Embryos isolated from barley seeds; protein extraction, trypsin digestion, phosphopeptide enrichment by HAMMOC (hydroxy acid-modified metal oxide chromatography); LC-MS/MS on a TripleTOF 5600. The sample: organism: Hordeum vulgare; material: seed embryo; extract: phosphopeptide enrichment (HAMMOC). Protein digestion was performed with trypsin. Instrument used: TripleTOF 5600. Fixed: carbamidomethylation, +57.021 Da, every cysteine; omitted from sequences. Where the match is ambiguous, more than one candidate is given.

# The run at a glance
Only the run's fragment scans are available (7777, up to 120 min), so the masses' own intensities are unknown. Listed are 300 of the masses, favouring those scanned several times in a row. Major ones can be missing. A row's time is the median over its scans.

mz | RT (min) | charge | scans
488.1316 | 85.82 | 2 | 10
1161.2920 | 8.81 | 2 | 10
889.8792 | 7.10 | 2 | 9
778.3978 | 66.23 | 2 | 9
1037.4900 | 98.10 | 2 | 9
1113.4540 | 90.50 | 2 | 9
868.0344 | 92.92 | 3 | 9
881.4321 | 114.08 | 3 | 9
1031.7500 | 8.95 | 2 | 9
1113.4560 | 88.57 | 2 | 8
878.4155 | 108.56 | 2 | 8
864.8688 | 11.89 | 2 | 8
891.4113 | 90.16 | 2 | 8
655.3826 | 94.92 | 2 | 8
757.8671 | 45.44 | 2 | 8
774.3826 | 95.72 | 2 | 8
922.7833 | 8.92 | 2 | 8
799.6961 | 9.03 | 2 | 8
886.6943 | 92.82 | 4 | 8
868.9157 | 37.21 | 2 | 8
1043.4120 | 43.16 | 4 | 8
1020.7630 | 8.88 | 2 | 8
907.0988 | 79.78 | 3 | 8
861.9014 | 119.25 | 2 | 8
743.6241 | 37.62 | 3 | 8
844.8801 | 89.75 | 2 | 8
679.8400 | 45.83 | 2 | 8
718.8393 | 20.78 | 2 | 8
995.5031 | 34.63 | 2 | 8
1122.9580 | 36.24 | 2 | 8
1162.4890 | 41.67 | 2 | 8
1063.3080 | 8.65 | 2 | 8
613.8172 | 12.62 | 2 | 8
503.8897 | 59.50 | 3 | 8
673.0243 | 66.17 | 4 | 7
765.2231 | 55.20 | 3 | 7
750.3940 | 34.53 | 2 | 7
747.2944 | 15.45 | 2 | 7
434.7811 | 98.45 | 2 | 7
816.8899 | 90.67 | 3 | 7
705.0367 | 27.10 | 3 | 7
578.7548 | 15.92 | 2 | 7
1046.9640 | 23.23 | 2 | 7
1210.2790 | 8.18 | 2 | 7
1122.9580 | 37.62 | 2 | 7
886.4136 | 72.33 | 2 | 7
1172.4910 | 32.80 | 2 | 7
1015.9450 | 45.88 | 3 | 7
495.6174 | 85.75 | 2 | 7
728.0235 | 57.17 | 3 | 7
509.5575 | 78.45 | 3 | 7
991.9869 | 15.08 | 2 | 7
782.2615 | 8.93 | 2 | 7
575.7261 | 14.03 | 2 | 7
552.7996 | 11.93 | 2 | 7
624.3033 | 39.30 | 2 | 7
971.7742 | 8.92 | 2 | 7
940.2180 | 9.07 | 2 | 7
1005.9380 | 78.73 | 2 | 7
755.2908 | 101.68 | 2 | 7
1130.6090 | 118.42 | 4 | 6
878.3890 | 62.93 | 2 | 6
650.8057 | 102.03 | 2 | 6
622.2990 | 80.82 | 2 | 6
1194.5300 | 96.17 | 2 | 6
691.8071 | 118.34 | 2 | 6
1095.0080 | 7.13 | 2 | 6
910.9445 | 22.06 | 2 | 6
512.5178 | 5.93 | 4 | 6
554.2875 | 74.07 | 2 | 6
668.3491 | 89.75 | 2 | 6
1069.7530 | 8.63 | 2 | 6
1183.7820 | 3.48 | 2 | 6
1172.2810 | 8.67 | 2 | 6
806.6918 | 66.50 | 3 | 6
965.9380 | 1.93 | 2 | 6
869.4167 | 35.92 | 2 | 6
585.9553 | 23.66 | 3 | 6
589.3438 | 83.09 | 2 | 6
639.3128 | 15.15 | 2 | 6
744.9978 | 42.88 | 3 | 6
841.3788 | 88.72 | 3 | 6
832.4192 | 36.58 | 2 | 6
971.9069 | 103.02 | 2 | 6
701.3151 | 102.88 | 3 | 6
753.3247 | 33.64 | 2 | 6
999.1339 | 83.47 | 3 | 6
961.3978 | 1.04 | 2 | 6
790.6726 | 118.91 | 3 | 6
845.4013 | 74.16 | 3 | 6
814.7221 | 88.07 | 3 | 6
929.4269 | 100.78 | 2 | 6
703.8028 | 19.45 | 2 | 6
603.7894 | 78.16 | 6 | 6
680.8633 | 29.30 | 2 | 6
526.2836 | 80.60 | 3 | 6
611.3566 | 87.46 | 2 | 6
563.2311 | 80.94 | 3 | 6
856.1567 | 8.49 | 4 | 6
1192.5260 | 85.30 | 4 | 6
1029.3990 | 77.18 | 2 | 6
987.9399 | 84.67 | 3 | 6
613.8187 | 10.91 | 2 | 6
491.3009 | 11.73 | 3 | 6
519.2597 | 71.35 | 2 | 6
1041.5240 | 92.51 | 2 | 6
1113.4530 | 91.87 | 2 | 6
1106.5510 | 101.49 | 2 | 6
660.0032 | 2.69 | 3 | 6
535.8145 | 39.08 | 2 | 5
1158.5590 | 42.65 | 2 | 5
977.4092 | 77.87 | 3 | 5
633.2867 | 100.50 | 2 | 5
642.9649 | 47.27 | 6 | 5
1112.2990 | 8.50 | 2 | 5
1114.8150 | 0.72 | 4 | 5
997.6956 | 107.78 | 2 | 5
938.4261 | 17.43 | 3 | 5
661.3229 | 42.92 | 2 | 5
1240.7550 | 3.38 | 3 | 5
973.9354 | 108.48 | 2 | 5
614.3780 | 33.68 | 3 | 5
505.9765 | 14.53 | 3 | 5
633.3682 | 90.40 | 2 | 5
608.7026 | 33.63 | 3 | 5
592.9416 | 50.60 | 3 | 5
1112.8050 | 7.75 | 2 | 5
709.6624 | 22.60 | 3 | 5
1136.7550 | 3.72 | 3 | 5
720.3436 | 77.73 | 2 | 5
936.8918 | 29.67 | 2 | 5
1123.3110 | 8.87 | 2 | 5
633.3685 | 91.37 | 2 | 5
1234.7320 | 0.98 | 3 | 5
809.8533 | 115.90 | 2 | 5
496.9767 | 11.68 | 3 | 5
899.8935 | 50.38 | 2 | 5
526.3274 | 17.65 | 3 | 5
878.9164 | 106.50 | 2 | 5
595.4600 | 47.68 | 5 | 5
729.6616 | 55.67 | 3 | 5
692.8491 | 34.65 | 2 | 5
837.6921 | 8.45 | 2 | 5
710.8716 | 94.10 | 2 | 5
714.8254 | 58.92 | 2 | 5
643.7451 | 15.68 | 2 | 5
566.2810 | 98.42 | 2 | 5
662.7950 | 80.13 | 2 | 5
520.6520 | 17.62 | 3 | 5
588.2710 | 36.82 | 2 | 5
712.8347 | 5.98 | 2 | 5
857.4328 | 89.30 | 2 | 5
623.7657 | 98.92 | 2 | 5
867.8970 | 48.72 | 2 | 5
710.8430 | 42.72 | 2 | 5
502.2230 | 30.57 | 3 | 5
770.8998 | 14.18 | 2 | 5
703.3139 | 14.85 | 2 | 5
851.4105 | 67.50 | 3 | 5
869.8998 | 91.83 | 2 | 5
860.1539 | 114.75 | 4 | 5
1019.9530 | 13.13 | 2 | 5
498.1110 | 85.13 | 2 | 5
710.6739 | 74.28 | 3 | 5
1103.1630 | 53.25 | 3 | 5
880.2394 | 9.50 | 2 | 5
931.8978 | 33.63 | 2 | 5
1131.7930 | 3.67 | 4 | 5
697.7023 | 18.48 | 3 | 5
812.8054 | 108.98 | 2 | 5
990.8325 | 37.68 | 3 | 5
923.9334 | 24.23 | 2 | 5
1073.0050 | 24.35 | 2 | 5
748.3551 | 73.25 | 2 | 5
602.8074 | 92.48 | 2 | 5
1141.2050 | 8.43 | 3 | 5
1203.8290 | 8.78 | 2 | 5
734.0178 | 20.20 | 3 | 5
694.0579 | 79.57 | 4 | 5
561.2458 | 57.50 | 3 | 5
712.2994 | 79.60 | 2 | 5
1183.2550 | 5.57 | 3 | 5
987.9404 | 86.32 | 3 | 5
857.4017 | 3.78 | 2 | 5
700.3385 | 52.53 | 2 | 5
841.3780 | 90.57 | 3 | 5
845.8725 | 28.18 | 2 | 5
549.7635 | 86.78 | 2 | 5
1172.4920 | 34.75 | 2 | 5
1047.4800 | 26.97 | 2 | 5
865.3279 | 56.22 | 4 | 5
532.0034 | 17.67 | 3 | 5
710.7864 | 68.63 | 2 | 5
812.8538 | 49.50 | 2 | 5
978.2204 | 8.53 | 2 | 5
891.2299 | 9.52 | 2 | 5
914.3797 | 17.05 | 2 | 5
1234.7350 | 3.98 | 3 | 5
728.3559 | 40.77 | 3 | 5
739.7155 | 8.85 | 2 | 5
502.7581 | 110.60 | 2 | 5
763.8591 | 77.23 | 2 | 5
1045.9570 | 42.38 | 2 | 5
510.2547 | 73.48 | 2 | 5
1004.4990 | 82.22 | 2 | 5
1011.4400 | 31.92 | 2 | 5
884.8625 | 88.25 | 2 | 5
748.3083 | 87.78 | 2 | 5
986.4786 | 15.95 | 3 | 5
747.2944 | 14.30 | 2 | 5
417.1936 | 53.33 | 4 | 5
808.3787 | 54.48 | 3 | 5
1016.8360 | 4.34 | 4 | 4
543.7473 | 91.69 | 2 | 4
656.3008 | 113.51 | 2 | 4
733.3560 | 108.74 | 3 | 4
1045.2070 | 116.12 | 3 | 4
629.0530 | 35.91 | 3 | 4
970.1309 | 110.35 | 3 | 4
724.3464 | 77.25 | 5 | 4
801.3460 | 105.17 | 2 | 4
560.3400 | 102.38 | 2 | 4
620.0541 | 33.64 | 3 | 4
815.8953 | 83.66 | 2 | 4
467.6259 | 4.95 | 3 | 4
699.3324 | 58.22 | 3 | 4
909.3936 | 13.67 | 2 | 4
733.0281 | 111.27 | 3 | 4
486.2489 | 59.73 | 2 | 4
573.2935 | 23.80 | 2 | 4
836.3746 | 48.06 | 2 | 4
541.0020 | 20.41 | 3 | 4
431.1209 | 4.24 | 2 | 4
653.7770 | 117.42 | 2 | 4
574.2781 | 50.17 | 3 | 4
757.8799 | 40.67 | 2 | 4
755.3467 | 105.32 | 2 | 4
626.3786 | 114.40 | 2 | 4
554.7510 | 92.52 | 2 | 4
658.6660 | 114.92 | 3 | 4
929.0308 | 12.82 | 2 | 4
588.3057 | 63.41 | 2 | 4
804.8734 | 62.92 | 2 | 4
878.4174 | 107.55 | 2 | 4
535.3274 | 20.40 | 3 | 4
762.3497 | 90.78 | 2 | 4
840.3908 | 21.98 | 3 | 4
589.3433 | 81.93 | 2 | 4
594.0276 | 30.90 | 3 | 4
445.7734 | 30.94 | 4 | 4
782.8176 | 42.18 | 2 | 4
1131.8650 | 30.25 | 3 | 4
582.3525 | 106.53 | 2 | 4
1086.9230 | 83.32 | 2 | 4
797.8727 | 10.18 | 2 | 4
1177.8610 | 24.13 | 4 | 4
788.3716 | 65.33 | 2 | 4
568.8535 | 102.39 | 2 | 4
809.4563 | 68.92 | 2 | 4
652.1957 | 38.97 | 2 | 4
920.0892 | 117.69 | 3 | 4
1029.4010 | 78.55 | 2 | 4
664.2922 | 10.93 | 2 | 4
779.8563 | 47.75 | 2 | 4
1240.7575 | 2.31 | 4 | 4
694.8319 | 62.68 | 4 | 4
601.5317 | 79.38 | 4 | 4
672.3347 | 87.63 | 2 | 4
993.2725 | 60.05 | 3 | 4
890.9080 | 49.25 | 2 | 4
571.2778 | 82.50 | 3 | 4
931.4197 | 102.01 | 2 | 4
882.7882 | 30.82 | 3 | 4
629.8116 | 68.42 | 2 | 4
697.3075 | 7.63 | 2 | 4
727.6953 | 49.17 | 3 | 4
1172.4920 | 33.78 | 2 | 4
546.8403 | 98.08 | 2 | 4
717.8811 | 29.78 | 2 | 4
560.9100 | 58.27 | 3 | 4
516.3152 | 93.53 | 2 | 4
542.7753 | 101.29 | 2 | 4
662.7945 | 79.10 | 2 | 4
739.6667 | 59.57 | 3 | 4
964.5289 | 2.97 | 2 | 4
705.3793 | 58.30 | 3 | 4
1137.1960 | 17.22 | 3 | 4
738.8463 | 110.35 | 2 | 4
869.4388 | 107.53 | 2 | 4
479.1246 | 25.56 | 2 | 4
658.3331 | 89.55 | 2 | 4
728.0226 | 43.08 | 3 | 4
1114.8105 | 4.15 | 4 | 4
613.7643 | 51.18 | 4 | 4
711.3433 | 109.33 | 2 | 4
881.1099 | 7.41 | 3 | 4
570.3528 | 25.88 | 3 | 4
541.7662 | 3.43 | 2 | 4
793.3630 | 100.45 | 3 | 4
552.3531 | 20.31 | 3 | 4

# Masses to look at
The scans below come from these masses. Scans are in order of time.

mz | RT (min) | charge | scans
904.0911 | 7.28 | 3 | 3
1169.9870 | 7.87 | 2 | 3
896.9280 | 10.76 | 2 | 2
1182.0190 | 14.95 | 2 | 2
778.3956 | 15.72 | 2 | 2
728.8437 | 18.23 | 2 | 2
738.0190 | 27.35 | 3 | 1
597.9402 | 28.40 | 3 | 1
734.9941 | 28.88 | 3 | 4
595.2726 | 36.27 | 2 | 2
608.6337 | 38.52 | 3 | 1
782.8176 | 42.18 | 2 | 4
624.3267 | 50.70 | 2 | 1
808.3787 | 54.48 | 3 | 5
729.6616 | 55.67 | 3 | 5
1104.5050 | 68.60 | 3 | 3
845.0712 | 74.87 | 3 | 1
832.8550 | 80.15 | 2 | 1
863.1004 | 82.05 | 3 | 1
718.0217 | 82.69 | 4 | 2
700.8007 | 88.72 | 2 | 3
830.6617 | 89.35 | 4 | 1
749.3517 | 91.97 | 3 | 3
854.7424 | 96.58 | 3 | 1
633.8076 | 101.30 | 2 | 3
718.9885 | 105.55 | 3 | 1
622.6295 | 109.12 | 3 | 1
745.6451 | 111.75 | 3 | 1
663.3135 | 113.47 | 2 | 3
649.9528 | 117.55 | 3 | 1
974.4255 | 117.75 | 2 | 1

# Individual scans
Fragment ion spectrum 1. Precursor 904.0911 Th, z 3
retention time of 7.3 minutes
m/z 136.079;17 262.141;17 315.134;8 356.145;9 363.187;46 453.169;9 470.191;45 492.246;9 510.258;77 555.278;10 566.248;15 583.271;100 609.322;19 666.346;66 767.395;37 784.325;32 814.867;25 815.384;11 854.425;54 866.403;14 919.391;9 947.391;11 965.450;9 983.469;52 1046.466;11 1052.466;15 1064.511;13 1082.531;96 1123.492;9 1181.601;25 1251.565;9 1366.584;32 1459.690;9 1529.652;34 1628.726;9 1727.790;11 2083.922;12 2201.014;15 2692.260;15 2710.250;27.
Leading candidate: NPEEIPWGEAGADYVVESTGVFTDK - 99%
Assigned peaks: imm(Y) at 136.079; y2 at 262.141; internal-PEE at 356.145; y3 at 363.187; b4-NH3 at 453.169; b4 at 470.191; y9(2+) at 492.246; y4 at 510.258; a5 at 555.278; b5-NH3 at 566.248; b5 at 583.271; y5 at 609.322; y6 at 666.346; y7 at 767.395; y8 at 854.425; b7 at 866.403; y9-H2O at 965.450; y9 at 983.469; b9 at 1052.466; y20(2+) at 1064.511; y10 at 1082.531; b10 at 1123.492; y11 at 1181.601; b12 at 1251.565; b13 at 1366.584; y13 at 1459.690; b14 at 1529.652; b15 at 1628.726; b16 at 1727.790; b20-H2O at 2083.922; b21 at 2201.014; precursor at 2710.250

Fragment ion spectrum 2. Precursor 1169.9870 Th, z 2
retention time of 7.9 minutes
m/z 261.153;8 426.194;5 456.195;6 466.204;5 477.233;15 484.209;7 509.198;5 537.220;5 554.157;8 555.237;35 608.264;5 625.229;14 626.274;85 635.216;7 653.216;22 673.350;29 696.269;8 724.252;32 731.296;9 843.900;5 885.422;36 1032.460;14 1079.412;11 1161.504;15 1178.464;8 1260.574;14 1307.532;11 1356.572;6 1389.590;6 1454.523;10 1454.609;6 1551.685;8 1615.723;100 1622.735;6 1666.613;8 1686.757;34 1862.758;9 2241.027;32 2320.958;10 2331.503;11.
Leading candidate: AAES[Phospho]DVAPEEVEM[Oxidation]PDPVSENK - 99%
Assigned peaks: y2 at 261.153; y4 at 477.233; b5 at 554.157; b6-H3PO4 at 555.237; b7-H3PO4 at 626.274; b6-H2O at 635.216; b6 at 653.216; y6 at 673.350; b7 at 724.252; y8 at 885.422; y9 at 1032.460; b10 at 1079.412; y10 at 1161.504; b11 at 1178.464; y11 at 1260.574; b13-H3PO4 at 1356.572; b13 at 1454.523; y14 at 1615.723; b15 at 1666.613; y15 at 1686.757; b17 at 1862.758

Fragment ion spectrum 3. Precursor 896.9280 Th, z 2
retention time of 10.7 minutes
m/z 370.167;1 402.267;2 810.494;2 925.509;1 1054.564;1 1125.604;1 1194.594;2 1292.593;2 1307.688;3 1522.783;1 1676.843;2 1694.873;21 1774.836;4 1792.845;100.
Leading candidate: ATSQIS[Phospho]AEDHTAVAALK - 85%
Assigned peaks: b4-H2O at 370.167; y4 at 402.267; y8 at 810.494; y9 at 925.509; y10 at 1054.564; y11 at 1125.604; y12-H3PO4 at 1194.594; y12 at 1292.593; y13-H3PO4 at 1307.688; y15-H3PO4 at 1522.783

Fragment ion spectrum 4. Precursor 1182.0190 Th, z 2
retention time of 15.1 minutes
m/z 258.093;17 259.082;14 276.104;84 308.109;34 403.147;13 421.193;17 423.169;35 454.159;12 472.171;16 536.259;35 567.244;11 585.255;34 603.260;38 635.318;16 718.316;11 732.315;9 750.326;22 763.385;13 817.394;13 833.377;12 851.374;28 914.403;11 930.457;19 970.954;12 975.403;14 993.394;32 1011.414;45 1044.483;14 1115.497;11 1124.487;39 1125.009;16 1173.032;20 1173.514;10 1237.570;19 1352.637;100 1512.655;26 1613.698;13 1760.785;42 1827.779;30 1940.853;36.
Leading candidate: DDATSIFTCPGGTNYQVIFCP - 99%
Assigned peaks: y2 at 276.104; b4 at 403.147; internal-IFC at 421.193; y3 at 423.169; b5-H2O at 472.171; y4 at 536.259; b6-H2O at 585.255; b6 at 603.260; y5 at 635.318; b7-H2O at 732.315; b7 at 750.326; y6 at 763.385; b8-H2O at 833.377; b8 at 851.374; b9-H2O at 993.394; b9 at 1011.414; y9-NH3 at 1124.487; precursor-H2O(2+) at 1173.032; precursor-NH3(2+) at 1173.514; y11-H2O at 1237.570; y12 at 1352.637; y13 at 1512.655; y14 at 1613.698; y15 at 1760.785; b17 at 1827.779; b18 at 1940.853

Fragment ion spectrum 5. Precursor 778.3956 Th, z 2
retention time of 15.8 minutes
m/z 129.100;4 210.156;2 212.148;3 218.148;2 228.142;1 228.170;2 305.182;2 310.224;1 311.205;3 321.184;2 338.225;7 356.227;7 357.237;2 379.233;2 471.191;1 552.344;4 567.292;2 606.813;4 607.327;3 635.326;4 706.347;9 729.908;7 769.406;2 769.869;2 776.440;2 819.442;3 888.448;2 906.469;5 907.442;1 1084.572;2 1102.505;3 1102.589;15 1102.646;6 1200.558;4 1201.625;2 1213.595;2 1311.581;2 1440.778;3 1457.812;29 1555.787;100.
Leading candidate: KVQPVSLAS[Phospho]FNSAK - 85%; KVQPVSLASFNS[Phospho]AK - 10%
These differ only in where the modification sits.
Assigned peaks (top candidate): y1-H2O at 129.100; b2-H2O at 210.156; y2 at 218.148; b2 at 228.170; y3 at 305.182; b3 at 356.227; b5 at 552.344; y7-H3PO4 at 706.347; precursor-NH3(2+) at 769.869; y8-H3PO4 at 819.442; y9-H3PO4 at 906.469; y11-H3PO4 at 1102.589; y11 at 1200.558; y12-NH3 at 1311.581; precursor at 1555.787

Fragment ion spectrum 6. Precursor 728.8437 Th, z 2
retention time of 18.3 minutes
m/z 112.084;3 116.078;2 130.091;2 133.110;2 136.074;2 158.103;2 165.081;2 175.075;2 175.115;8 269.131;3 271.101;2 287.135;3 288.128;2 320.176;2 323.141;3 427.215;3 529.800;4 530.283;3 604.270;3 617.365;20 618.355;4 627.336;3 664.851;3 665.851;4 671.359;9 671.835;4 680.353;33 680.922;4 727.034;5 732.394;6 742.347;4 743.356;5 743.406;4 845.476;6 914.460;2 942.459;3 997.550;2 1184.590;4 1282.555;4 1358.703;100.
Leading candidate: SSGS[Phospho]GRLDSLIER - 75%; S[Phospho]SGSGRLDSLIER - 15%; SS[Phospho]GSGRLDSLIER - 5%
These differ only in where the modification sits.
Assigned peaks (top candidate): b2 at 175.075; y2-NH3 at 287.135; y9(2+) at 529.800; y5 at 617.365; y6 at 732.394; b8-H3PO4 at 742.347; y7 at 845.476; b10-H3PO4 at 942.459; b12-H3PO4 at 1184.590; b12 at 1282.555

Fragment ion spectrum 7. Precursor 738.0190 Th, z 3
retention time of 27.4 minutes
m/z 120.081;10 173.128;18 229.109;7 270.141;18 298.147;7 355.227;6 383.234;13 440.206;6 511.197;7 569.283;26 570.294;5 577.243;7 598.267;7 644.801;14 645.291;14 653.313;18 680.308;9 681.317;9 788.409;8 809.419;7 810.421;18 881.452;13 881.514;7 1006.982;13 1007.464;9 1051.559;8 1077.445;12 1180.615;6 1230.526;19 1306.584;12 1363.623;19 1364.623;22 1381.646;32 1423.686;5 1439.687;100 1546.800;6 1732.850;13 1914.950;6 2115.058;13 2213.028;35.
Leading candidate: S[Phospho]LSLDAAFFEGLALQGGGGGHK - 60%; SLS[Phospho]LDAAFFEGLALQGGGGGHK - 30%
These differ only in where the modification sits.
Assigned peaks (top candidate): imm(F) at 120.081; b3-H3PO4 at 270.141; b4-H3PO4 at 383.234; y7 at 569.283; y8-NH3 at 680.308; y9 at 810.421; y10 at 881.452; y12 at 1051.559; y13 at 1180.615; y20-NH3 at 1914.950

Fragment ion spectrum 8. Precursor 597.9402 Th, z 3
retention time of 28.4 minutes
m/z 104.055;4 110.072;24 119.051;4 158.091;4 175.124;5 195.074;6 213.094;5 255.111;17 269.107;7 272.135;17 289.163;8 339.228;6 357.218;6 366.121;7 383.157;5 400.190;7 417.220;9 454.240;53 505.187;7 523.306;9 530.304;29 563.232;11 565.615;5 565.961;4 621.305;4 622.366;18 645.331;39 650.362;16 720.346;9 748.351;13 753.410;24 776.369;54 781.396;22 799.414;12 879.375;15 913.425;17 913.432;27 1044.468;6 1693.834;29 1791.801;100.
Leading candidate: DRLS[Phospho]PVMHMDIQGGR - 99%
Assigned peaks: imm(M) at 104.055; imm(H) at 110.072; y1-NH3 at 158.091; b2-NH3 at 255.111; internal-MH at 269.107; b2 at 272.135; y3 at 289.163; y4-NH3 at 400.190; y4 at 417.220; b4-H3PO4 at 454.240; y5 at 530.304; y6 at 645.331; b6-H3PO4 at 650.362; y7 at 776.369; b7-H3PO4 at 781.396; b7 at 879.375; y8 at 913.432; y9 at 1044.468; precursor at 1791.801

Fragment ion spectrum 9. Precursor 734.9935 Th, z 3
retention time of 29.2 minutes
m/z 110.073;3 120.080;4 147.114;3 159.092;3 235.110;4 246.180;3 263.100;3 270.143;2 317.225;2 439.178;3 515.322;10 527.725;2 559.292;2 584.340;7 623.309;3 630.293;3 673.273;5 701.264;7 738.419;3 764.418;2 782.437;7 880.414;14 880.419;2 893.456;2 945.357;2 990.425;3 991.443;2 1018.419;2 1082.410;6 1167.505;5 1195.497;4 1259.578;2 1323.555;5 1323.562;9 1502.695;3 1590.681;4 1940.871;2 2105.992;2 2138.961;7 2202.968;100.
Leading candidate: FDWDHPM[Oxidation]HLQPTS[Phospho]PTAVK - 95%
Assigned peaks: imm(H) at 110.073; imm(F) at 120.080; y1 at 147.114; imm(W) at 159.092; a2 at 235.110; y2 at 246.180; b2 at 263.100; internal-PTA at 270.143; y5 at 515.322; y6-H3PO4 at 584.340; a5 at 673.273; b5 at 701.264; y8-H3PO4 at 782.437; y8 at 880.419; b7 at 945.357; y9-NH3 at 991.443; b8-CH4SO at 1018.419; b8 at 1082.410; a9 at 1167.505; b9 at 1195.497; b10 at 1323.555; y13 at 1502.695; b13-H3PO4 at 1590.681; y16 at 1940.871; precursor at 2202.968

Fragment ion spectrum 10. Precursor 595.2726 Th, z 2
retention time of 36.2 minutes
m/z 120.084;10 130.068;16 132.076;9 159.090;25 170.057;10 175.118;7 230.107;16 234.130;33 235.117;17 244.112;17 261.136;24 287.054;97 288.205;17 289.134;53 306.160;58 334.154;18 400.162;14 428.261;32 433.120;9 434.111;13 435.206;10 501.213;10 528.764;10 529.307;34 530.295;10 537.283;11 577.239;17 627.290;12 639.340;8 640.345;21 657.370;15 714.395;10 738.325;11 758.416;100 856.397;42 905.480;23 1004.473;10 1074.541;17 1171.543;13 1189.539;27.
Leading candidate: WFTQTAS[Phospho]LR - 90%; WFTQT[Phospho]ASLR - 5%
These differ only in where the modification sits.
Assigned peaks (top candidate): imm(F) at 120.084; imm(W) at 159.090; y1 at 175.118; y2 at 288.205; a2 at 306.160; b2 at 334.154; y4-H3PO4 at 428.261; b3 at 435.206; y5-H3PO4 at 529.307; y5 at 627.290; y6-H3PO4 at 657.370; y6-NH3 at 738.325; y7-H3PO4 at 758.416; y7 at 856.397; y8-H3PO4 at 905.480

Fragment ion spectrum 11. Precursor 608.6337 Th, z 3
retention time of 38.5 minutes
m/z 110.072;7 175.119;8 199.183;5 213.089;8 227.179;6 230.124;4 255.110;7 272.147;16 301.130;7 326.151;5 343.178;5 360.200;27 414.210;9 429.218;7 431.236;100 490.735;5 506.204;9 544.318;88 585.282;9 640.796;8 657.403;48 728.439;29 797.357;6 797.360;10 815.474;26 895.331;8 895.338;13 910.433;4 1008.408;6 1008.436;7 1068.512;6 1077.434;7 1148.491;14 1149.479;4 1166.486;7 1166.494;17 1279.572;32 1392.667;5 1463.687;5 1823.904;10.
Leading candidate: KY[Phospho]HSSPDISALIAANR selected as M+1 - 90%
Assigned peaks: imm(H) at 110.072; y1 at 175.119; internal-PD at 213.089; y3-NH3 at 343.178; y3 at 360.200; y4-NH3 at 414.210; y4 at 431.236; y5 at 544.318; y6 at 657.403; y7 at 728.439; y8 at 815.474; b7 at 895.338; b8 at 1008.408; b9-H2O at 1077.434; b10-H2O at 1148.491; b10 at 1166.486; b11 at 1279.572; b12 at 1392.667; b13 at 1463.687

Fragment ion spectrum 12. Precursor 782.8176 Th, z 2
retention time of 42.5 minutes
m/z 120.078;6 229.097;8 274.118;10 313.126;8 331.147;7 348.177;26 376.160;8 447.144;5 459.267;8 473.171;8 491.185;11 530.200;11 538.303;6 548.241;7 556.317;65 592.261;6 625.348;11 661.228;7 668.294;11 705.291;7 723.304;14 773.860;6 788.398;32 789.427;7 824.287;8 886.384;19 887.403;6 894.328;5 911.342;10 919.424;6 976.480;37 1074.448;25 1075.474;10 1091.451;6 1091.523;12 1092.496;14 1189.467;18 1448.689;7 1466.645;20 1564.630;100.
Leading candidate: GGGGFDGMYS[Phospho]PGGGLR - 90%
Assigned peaks: imm(F) at 120.078; b4 at 229.097; b5 at 376.160; y5 at 459.267; b6-H2O at 473.171; b6 at 491.185; b7-H2O at 530.200; y6 at 556.317; y7-H3PO4 at 625.348; b8-H2O at 661.228; y8-H3PO4 at 788.398; b9-H2O at 824.287; y8 at 886.384; b10-H3PO4 at 911.342; y10-H3PO4 at 976.480; y10 at 1074.448; y11 at 1189.467; precursor at 1564.630

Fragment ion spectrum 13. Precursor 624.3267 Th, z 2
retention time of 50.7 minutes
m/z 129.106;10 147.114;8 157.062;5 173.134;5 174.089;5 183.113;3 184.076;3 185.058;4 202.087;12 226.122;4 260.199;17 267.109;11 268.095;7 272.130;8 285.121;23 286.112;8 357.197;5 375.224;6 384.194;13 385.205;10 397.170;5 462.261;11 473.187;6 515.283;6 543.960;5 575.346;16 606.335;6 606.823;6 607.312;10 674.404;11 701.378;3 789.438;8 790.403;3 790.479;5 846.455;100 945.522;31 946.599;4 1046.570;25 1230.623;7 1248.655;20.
Leading candidate: NSTVGDVLSDIK - 99%
Assigned peaks: y1 at 147.114; a2 at 174.089; b2-NH3 at 185.058; y2 at 260.199; b3-H2O at 285.121; y3 at 375.224; b4-H2O at 384.194; y4 at 462.261; y10-NH3(2+) at 515.283; y5 at 575.346; y6 at 674.404; y7 at 789.438; y8 at 846.455; y9 at 945.522; y10 at 1046.570

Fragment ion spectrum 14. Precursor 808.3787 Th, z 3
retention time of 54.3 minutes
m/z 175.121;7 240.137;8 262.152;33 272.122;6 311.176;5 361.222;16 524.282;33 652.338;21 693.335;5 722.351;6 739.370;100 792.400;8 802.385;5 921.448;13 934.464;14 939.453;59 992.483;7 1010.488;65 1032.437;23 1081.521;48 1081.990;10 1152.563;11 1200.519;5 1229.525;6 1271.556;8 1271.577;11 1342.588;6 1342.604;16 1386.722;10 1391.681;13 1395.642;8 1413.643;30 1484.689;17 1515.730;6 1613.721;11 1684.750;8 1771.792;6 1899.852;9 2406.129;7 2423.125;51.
Leading candidate: LTSES[Phospho]PTHVPAAAAAEASQYVSR - 60%; LTS[Phospho]ESPTHVPAAAAAEASQYVSR - 15%; LT[Phospho]SESPTHVPAAAAAEASQYVSR - 15%; LTSESPT[Phospho]HVPAAAAAEASQYVSR - 5%
These differ only in where the modification sits.
Assigned peaks (top candidate): y1 at 175.121; internal-PAA at 240.137; y2 at 262.152; internal-AAE at 272.122; y3 at 361.222; y4 at 524.282; y5 at 652.338; y6-NH3 at 722.351; y6 at 739.370; y7-H2O at 792.400; precursor-H2O(3+) at 802.385; y8-H2O at 921.448; b9-H3PO4 at 934.464; y8 at 939.453; y9-H2O at 992.483; y9 at 1010.488; b9 at 1032.437; y10 at 1081.521; y11 at 1152.563; b11 at 1200.519; b12 at 1271.577; b13 at 1342.604; b15-H3PO4 at 1386.722; y14 at 1391.681; b14-H2O at 1395.642; b14 at 1413.643; b15 at 1484.689; b16-H3PO4 at 1515.730; b16 at 1613.721; b17 at 1684.750; b18 at 1771.792; b19 at 1899.852; precursor at 2423.125

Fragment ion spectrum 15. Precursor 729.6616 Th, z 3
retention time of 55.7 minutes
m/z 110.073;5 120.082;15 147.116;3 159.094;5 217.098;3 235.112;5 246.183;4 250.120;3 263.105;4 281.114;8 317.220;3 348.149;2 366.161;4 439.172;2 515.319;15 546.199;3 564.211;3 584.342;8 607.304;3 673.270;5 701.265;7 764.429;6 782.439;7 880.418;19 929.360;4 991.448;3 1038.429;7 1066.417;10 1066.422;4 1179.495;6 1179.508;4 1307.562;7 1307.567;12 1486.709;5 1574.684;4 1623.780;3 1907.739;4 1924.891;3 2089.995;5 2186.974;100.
Against scan 9, the neutral mass is about 16.00 Da lighter. Recurring here: that scan's b2, b5, y1, y2, y5 and y8. Moved by the same mass: that scan's b7 to 929.360, b8 to 1066.422, b9 to 1179.508, b10 to 1307.562, y13 to 1486.709.
Leading candidate: FDWDHPMHLQPTS[Phospho]PTAVK - 98%
Assigned peaks: imm(H) at 110.073; imm(F) at 120.082; y1 at 147.116; imm(W) at 159.094; a2 at 235.112; y2 at 246.183; b2 at 263.105; y3 at 317.220; internal-HPM at 366.161; internal-WDH at 439.172; y5 at 515.319; b4-H2O at 546.199; b4 at 564.211; y6-H3PO4 at 584.342; internal-PMHLQ at 607.304; b5 at 701.265; y8-H3PO4 at 782.439; y8 at 880.418; b7 at 929.360; y9-NH3 at 991.448; a8 at 1038.429; b8 at 1066.422; b9 at 1179.508; b10 at 1307.562; y13 at 1486.709; b13-H3PO4 at 1574.684; y14 at 1623.780; y16 at 1924.891; precursor at 2186.974

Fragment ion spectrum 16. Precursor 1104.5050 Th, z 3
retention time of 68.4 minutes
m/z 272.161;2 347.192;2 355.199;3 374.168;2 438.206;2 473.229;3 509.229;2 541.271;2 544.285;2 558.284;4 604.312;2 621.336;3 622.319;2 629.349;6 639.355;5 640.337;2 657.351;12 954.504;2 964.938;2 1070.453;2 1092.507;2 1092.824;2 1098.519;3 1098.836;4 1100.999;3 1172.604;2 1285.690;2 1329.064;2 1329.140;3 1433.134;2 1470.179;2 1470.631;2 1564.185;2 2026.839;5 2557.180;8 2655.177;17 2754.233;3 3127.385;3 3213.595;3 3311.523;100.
Leading candidate: ALSTGQVPAEFALPKPDTNMAEAS[Phospho]EEAEAEK - 75%; ALSTGQVPAEFALPKPDT[Phospho]NMAEASEEAEAEK - 10%
These differ only in where the modification sits.
Assigned peaks (top candidate): b3 at 272.161; y3 at 347.192; b4-H2O at 355.199; internal-STGQ at 374.168; b6-NH3 at 541.271; b6 at 558.284; b7-H2O at 639.355; b7-NH3 at 640.337; b7 at 657.351; b10 at 954.504; y18-H3PO4(2+) at 964.938; y19(2+) at 1070.453; precursor-H2O(3+) at 1098.519; precursor-NH3(3+) at 1098.836; b12 at 1172.604; b13 at 1285.690; y26-NH3(2+) at 1433.134; y27(2+) at 1470.179; y29(2+) at 1564.185; y18 at 2026.839; y24-H3PO4 at 2557.180; y24 at 2655.177; y25 at 2754.233; y29 at 3127.385; precursor at 3311.523

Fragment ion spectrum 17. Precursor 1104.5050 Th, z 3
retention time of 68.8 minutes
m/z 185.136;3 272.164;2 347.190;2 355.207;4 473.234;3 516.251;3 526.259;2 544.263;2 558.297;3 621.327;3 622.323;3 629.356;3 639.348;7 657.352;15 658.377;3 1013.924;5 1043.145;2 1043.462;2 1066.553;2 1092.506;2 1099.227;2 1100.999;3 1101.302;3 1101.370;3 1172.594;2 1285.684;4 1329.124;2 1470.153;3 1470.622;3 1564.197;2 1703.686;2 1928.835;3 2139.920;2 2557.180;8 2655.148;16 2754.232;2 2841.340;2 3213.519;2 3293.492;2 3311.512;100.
Leading candidate: ALSTGQVPAEFALPKPDTNMAEAS[Phospho]EEAEAEK - 75%; ALSTGQVPAEFALPKPDT[Phospho]NMAEASEEAEAEK - 10%
These differ only in where the modification sits.
Assigned peaks (top candidate): b3 at 272.164; y3 at 347.190; b6 at 558.297; b7-H2O at 639.348; b7 at 657.352; y18(2+) at 1013.924; b12 at 1172.594; b13 at 1285.684; y27(2+) at 1470.153; y29(2+) at 1564.197; y16-H3PO4 at 1703.686; y18-H3PO4 at 1928.835; y19 at 2139.920; y24-H3PO4 at 2557.180; y24 at 2655.148; y25 at 2754.232; y27-H3PO4 at 2841.340; precursor at 3311.512

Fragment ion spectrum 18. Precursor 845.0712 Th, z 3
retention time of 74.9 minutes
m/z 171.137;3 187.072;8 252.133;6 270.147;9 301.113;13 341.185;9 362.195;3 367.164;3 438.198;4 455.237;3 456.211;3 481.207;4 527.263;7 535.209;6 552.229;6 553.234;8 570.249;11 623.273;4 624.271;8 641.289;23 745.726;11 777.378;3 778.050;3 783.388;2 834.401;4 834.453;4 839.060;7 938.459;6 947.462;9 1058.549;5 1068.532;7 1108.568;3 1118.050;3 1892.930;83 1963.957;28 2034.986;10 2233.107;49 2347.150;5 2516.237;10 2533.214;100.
Leading candidate: DANPTAAPTSGNQHLSHGSSQLSQK - 90%
Assigned peaks: b2 at 187.072; internal-PTA-H2O at 252.133; internal-PTA at 270.147; b3 at 301.113; internal-PTAA at 341.185; b5-H2O at 481.207; b6-NH3 at 553.234; b6 at 570.249; b7-H2O at 623.273; b7-NH3 at 624.271; b7 at 641.289; precursor-H2O(3+) at 839.060; y18-NH3(2+) at 938.459; y21(2+) at 1068.532; y18 at 1892.930; y19 at 1963.957; y20 at 2034.986; y22 at 2233.107; y23 at 2347.150; precursor at 2533.214

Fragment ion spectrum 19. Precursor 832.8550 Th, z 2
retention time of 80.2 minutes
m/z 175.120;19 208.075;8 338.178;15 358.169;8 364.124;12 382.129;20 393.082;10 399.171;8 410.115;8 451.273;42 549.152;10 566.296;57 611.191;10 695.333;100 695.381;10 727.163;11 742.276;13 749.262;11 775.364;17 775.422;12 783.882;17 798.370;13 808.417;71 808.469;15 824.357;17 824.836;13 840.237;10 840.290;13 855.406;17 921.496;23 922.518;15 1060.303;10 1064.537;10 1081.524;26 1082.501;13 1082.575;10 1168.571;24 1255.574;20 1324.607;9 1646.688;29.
Leading candidate: QNS[Phospho]SSCLLEDIYR - 95%
Assigned peaks: y1 at 175.120; y2 at 338.178; b3-NH3 at 393.082; b3 at 410.115; y3 at 451.273; y4 at 566.296; y5 at 695.333; b6-NH3 at 727.163; y6 at 808.417; y7 at 921.496; y8 at 1081.524; y9 at 1168.571; y10 at 1255.574; y11-H3PO4 at 1324.607

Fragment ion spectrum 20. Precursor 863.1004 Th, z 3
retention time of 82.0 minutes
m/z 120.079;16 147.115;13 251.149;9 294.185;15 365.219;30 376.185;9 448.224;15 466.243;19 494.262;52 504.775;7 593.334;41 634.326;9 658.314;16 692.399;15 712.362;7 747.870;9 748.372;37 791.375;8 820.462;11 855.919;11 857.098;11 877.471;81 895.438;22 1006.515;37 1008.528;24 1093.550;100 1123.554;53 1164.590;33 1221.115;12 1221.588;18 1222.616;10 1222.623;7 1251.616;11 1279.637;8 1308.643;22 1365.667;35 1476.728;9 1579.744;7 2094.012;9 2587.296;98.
Leading candidate: LHGGTPANFLDVGGSASEGQVVEAFK - 99%
Assigned peaks: imm(F) at 120.079; y1 at 147.115; b2 at 251.149; y2 at 294.185; y3 at 365.219; internal-FLD at 376.185; b9(2+) at 448.224; b5 at 466.243; y4 at 494.262; b10(2+) at 504.775; y5 at 593.334; b7 at 634.326; y6 at 692.399; b15(2+) at 712.362; b16(2+) at 747.870; b8 at 748.372; b17(2+) at 791.375; y7 at 820.462; b18(2+) at 855.919; precursor-H2O(3+) at 857.098; y8 at 877.471; b9 at 895.438; y9 at 1006.515; b10 at 1008.528; y10 at 1093.550; b11 at 1123.554; y11 at 1164.590; b12 at 1222.623; y12 at 1251.616; b13 at 1279.637; y13 at 1308.643; y14 at 1365.667; b16-H2O at 1476.728; y16 at 1579.744; b22 at 2094.012; precursor at 2587.296

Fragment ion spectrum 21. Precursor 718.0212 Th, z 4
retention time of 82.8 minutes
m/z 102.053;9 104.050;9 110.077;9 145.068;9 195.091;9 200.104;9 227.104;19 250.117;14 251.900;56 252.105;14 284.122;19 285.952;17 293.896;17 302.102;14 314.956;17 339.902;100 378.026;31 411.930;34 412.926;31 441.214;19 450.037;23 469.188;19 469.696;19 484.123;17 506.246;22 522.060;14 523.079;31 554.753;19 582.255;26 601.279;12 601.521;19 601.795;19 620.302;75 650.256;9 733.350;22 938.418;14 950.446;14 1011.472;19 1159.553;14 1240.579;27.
Leading candidate: no peptide assigned

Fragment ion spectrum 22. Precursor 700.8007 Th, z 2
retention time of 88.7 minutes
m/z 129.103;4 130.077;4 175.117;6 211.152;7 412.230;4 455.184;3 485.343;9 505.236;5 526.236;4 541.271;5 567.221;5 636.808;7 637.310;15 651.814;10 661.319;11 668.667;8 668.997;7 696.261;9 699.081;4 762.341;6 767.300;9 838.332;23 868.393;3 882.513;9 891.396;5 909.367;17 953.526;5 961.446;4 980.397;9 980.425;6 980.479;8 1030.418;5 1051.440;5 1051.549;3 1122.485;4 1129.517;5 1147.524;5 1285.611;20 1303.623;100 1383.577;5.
Leading candidate: RVSS[Phospho]EAWSAGDR - 65%; RVS[Phospho]SEAWSAGDR - 25%
These differ only in where the modification sits.
Assigned peaks (top candidate): y1 at 175.117; b4-H3PO4 at 412.230; y5 at 505.236; b5-H3PO4 at 541.271; precursor-H3PO4(2+) at 651.814; y7 at 762.341; y8 at 891.396

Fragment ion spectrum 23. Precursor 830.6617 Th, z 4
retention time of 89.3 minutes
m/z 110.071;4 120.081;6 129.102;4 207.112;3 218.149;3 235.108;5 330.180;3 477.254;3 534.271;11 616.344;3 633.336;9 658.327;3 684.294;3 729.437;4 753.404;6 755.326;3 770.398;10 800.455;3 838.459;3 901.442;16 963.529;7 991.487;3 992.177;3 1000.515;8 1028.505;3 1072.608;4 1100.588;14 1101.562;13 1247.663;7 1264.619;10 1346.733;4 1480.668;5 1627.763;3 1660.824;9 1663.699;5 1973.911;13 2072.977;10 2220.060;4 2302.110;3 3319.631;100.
Leading candidate: FSIGGKPIYHFVGTSTFSEYTVMHVGCVAK - 99%
Assigned peaks: imm(H) at 110.071; imm(F) at 120.081; y1-H2O at 129.102; a2 at 207.112; y2 at 218.149; b2 at 235.108; b3-H2O at 330.180; y4 at 477.254; y5 at 534.271; y6 at 633.336; y7 at 770.398; b8 at 800.455; y8 at 901.442; b9 at 963.529; y27(3+) at 991.487; y9 at 1000.515; b19(2+) at 1028.505; b10 at 1100.588; y10 at 1101.562; b11 at 1247.663; y11 at 1264.619; b12 at 1346.733; y13 at 1480.668; y14 at 1627.763; y18 at 1973.911; y19 at 2072.977; y20 at 2220.060; b21-H2O at 2302.110; precursor at 3319.631

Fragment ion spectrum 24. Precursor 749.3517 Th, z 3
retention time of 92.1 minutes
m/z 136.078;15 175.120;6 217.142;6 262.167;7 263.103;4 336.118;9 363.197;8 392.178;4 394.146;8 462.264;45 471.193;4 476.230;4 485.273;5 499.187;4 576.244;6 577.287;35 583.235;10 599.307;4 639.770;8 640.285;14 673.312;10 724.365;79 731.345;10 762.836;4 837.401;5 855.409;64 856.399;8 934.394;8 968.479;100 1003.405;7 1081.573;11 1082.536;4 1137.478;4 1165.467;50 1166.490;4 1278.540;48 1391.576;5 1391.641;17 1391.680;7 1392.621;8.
Leading candidate: DGYYIHGQCAIIMFDVTSR - 99%
Assigned peaks: imm(Y) at 136.078; y1 at 175.120; internal-FD at 263.103; b3 at 336.118; y3 at 363.197; y4 at 462.264; y8-NH3(2+) at 476.230; b4 at 499.187; y5 at 577.287; b10(2+) at 583.235; b11(2+) at 639.770; y6 at 724.365; y7-H2O at 837.401; y7 at 855.409; b8 at 934.394; y8 at 968.479; y9 at 1081.573; a10 at 1137.478; b10 at 1165.467; b11 at 1278.540; b12 at 1391.641

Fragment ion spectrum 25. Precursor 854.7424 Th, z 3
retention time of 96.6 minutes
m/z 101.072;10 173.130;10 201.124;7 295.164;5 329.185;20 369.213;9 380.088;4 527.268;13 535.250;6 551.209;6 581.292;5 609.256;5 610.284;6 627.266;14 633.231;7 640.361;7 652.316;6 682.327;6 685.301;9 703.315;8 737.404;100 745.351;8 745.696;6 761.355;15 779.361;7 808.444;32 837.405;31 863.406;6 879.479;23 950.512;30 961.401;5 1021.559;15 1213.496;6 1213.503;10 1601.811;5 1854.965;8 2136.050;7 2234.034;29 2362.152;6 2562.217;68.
Leading candidate: SLQPDS[Phospho]PGVFFTNAAAAAPLGSAHR - 90%
Assigned peaks: imm(Q) at 101.072; a2 at 173.130; b2 at 201.124; b3 at 329.185; y7(2+) at 369.213; internal-PDS[Phospho] at 380.088; y5 at 527.268; b6-H3PO4 at 610.284; internal-PDS[Phospho]PGV at 633.231; y6 at 640.361; y7 at 737.404; y22(3+) at 745.351; y8 at 808.444; y9 at 879.479; y10 at 950.512; b9 at 961.401; y11 at 1021.559; y16 at 1601.811; y19 at 1854.965; y22-H3PO4 at 2136.050; y22 at 2234.034; precursor at 2562.217

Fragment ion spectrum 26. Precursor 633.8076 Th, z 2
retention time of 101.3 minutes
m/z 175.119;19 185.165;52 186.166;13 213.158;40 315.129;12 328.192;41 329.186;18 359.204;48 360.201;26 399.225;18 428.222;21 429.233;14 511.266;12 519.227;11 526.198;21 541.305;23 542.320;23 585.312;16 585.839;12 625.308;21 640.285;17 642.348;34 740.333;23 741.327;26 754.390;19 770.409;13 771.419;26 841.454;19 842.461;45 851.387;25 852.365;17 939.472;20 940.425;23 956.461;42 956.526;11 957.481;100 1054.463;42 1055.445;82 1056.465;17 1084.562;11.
Leading candidate: LVDAQTLS[Phospho]PSR - 99%
Assigned peaks: y1 at 175.119; a2 at 185.165; a2 isotope at 186.166; b2 at 213.158; internal-DAQ at 315.129; b3 at 328.192; y3 at 359.204; b4 at 399.225; y4-H3PO4 at 428.222; y9-NH3(2+) at 519.227; y4 at 526.198; y5-H3PO4 at 541.305; y6-H3PO4 at 642.348; y6 at 740.333; y7-H3PO4 at 770.409; y8-H3PO4 at 841.454; y9-H3PO4 at 956.461; y9 at 1054.463

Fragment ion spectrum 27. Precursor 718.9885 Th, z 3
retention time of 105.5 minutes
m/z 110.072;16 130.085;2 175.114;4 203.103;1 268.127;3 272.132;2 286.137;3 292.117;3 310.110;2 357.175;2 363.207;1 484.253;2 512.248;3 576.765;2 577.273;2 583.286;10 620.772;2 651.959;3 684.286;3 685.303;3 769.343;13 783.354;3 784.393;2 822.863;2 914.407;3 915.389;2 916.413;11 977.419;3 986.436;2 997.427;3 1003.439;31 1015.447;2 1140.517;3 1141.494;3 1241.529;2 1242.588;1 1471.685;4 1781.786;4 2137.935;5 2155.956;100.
Leading candidate: TTTAHGDVMTHSFGEGYSTR - 99%
Assigned peaks: imm(H) at 110.072; b2 at 203.103; b3-H2O at 286.137; b4-H2O at 357.175; a5 at 484.253; b5 at 512.248; b11(2+) at 576.765; y5 at 583.286; b7 at 684.286; y19(3+) at 685.303; y7 at 769.343; b8 at 783.354; b9 at 914.407; y8 at 916.413; y9-NH3 at 986.436; b10-H2O at 997.427; y9 at 1003.439; b10 at 1015.447; y10 at 1140.517; y13 at 1471.685

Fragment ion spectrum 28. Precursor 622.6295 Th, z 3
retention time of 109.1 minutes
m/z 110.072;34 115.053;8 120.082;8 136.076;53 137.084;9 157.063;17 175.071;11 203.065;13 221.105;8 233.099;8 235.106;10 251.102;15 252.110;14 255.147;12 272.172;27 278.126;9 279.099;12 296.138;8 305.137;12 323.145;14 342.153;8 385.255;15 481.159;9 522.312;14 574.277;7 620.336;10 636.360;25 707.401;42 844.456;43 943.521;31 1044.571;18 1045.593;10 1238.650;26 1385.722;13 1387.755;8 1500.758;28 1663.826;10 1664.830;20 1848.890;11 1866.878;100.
Leading candidate: SDYDFGHTVHANHLPR - 99%
Assigned peaks: imm(H) at 110.072; imm(F) at 120.082; imm(Y) at 136.076; a2 at 175.071; b2 at 203.065; internal-DY-CO at 251.102; internal-NH at 252.110; y2-NH3 at 255.147; y2 at 272.172; internal-GHT-H2O at 278.126; internal-DY at 279.099; internal-GHT at 296.138; internal-HAN at 323.145; y3 at 385.255; b4 at 481.159; y4 at 522.312; y5 at 636.360; y6 at 707.401; y7 at 844.456; y8 at 943.521; y9 at 1044.571; y11 at 1238.650; y12 at 1385.722; y13 at 1500.758; y14 at 1663.826

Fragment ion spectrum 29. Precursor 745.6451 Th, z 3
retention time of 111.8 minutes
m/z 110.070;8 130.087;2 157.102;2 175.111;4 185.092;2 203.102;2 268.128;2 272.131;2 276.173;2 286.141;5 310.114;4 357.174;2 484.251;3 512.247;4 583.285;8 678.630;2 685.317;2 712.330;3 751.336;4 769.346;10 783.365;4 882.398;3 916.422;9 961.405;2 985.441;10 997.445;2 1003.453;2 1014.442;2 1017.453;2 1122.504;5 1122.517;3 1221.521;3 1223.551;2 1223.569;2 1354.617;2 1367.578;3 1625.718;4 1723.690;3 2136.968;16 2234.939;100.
Compared with scan 27, the neutral mass is about 79.97 Da heavier. The peaks in common include that scan's b2, b5, b8, y5, y7 and y8.
Leading candidate: TTTAHGDVMTHS[Phospho]FGEGYSTR - 60%; TTTAHGDVMT[Phospho]HSFGEGYSTR - 40%
These differ only in where the modification sits.
Assigned peaks (top candidate): imm(H) at 110.070; a2 at 175.111; b2-H2O at 185.092; b2 at 203.102; b3-H2O at 286.141; internal-HGD at 310.114; b4-H2O at 357.174; a5 at 484.251; b5 at 512.247; y5 at 583.285; y6 at 712.330; y7-H2O at 751.336; y7 at 769.346; b8 at 783.365; y8 at 916.422; y9-H3PO4 at 985.441; b10-H2O at 997.445; y10-H3PO4 at 1122.504; b12-H3PO4 at 1221.521; y11-H3PO4 at 1223.551; y15-H3PO4 at 1625.718; y15 at 1723.690

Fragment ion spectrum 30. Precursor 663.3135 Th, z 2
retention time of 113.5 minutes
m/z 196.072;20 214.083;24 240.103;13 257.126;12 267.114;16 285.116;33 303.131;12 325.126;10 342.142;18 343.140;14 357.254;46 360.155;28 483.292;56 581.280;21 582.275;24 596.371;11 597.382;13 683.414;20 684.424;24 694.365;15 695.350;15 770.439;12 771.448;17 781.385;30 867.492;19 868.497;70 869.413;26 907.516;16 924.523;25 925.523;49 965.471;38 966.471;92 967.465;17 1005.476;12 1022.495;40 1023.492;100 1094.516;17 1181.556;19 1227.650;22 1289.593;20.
Leading candidate: [Acetyl]-M[Oxidation]IGQGGSTM[Oxidation]GGKK - 90%
Assigned peaks: b2 at 303.131; b3-H2O at 342.142; b3 at 360.155; y8 at 781.385; y10 at 966.471; y11-H2O at 1005.476; y11 at 1023.492

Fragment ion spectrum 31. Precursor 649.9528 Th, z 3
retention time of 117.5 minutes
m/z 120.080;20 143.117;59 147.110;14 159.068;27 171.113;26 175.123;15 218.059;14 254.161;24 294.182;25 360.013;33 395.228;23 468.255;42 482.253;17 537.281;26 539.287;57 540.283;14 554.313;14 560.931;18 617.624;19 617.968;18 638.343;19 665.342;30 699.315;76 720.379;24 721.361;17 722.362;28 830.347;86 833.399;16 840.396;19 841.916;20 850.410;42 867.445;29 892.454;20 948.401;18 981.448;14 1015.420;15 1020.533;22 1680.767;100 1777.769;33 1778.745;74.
Leading candidate: AVPRVDS[Phospho]QGQMCGSTFK - 99%
Assigned peaks: imm(F) at 120.080; a2 at 143.117; y1 at 147.110; b2 at 171.113; internal-CG at 218.059; internal-PR at 254.161; y2 at 294.182; y3 at 395.228; internal-PRVD at 468.255; y4 at 482.253; y5 at 539.287; y6 at 699.315; y7 at 830.347; y15-H3PO4(2+) at 840.396; b9-H3PO4 at 892.454; y9 at 1015.420; b10-H3PO4 at 1020.533; y15 at 1777.769

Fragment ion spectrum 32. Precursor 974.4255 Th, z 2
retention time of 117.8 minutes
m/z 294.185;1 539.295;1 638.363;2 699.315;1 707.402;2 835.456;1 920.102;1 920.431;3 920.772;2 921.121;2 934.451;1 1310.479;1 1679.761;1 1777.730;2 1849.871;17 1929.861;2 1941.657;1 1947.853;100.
Leading candidate: AVPRVDS[Phospho]QGQMCGSTFK - 85%
Assigned peaks: y2 at 294.185; b6 at 638.363; y6 at 699.315; b8-H3PO4 at 835.456; y11 at 1310.479; y15-H3PO4 at 1679.761; y15 at 1777.730; precursor at 1947.853

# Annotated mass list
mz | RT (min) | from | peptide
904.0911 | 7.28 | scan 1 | NPEEIPWGEAGADYVVESTGVFTDK
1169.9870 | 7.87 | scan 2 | AAES[Phospho]DVAPEEVEM[Oxidation]PDPVSENK
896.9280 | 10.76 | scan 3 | ATSQIS[Phospho]AEDHTAVAALK
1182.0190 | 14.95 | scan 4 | DDATSIFTCPGGTNYQVIFCP
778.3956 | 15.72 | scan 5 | KVQPVSLAS[Phospho]FNSAK (site uncertain)
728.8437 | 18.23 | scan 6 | SSGS[Phospho]GRLDSLIER (site uncertain)
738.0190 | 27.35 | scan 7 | S[Phospho]LSLDAAFFEGLALQGGGGGHK (site uncertain)
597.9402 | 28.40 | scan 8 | DRLS[Phospho]PVMHMDIQGGR
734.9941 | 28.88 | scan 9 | FDWDHPM[Oxidation]HLQPTS[Phospho]PTAVK
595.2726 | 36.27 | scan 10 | WFTQTAS[Phospho]LR (site uncertain)
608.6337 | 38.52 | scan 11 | KY[Phospho]HSSPDISALIAANR selected as M+1
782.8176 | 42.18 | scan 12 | GGGGFDGMYS[Phospho]PGGGLR
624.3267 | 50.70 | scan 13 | NSTVGDVLSDIK
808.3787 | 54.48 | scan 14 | LTSES[Phospho]PTHVPAAAAAEASQYVSR (site uncertain)
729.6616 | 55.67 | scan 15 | FDWDHPMHLQPTS[Phospho]PTAVK
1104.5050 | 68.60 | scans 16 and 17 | ALSTGQVPAEFALPKPDTNMAEAS[Phospho]EEAEAEK (site uncertain)
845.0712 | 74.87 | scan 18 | DANPTAAPTSGNQHLSHGSSQLSQK
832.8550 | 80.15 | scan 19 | QNS[Phospho]SSCLLEDIYR
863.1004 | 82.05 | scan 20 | LHGGTPANFLDVGGSASEGQVVEAFK
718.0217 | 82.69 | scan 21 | unknown
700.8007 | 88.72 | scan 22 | RVSS[Phospho]EAWSAGDR (site uncertain)
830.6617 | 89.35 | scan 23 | FSIGGKPIYHFVGTSTFSEYTVMHVGCVAK
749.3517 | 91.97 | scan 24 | DGYYIHGQCAIIMFDVTSR
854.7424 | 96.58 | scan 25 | SLQPDS[Phospho]PGVFFTNAAAAAPLGSAHR
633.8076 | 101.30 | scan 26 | LVDAQTLS[Phospho]PSR
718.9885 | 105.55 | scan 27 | TTTAHGDVMTHSFGEGYSTR
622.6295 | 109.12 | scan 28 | SDYDFGHTVHANHLPR
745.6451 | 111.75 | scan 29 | TTTAHGDVMTHS[Phospho]FGEGYSTR (site uncertain)
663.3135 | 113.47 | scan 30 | [Acetyl]-M[Oxidation]IGQGGSTM[Oxidation]GGKK
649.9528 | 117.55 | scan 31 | AVPRVDS[Phospho]QGQMCGSTFK
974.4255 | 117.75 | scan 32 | AVPRVDS[Phospho]QGQMCGSTFK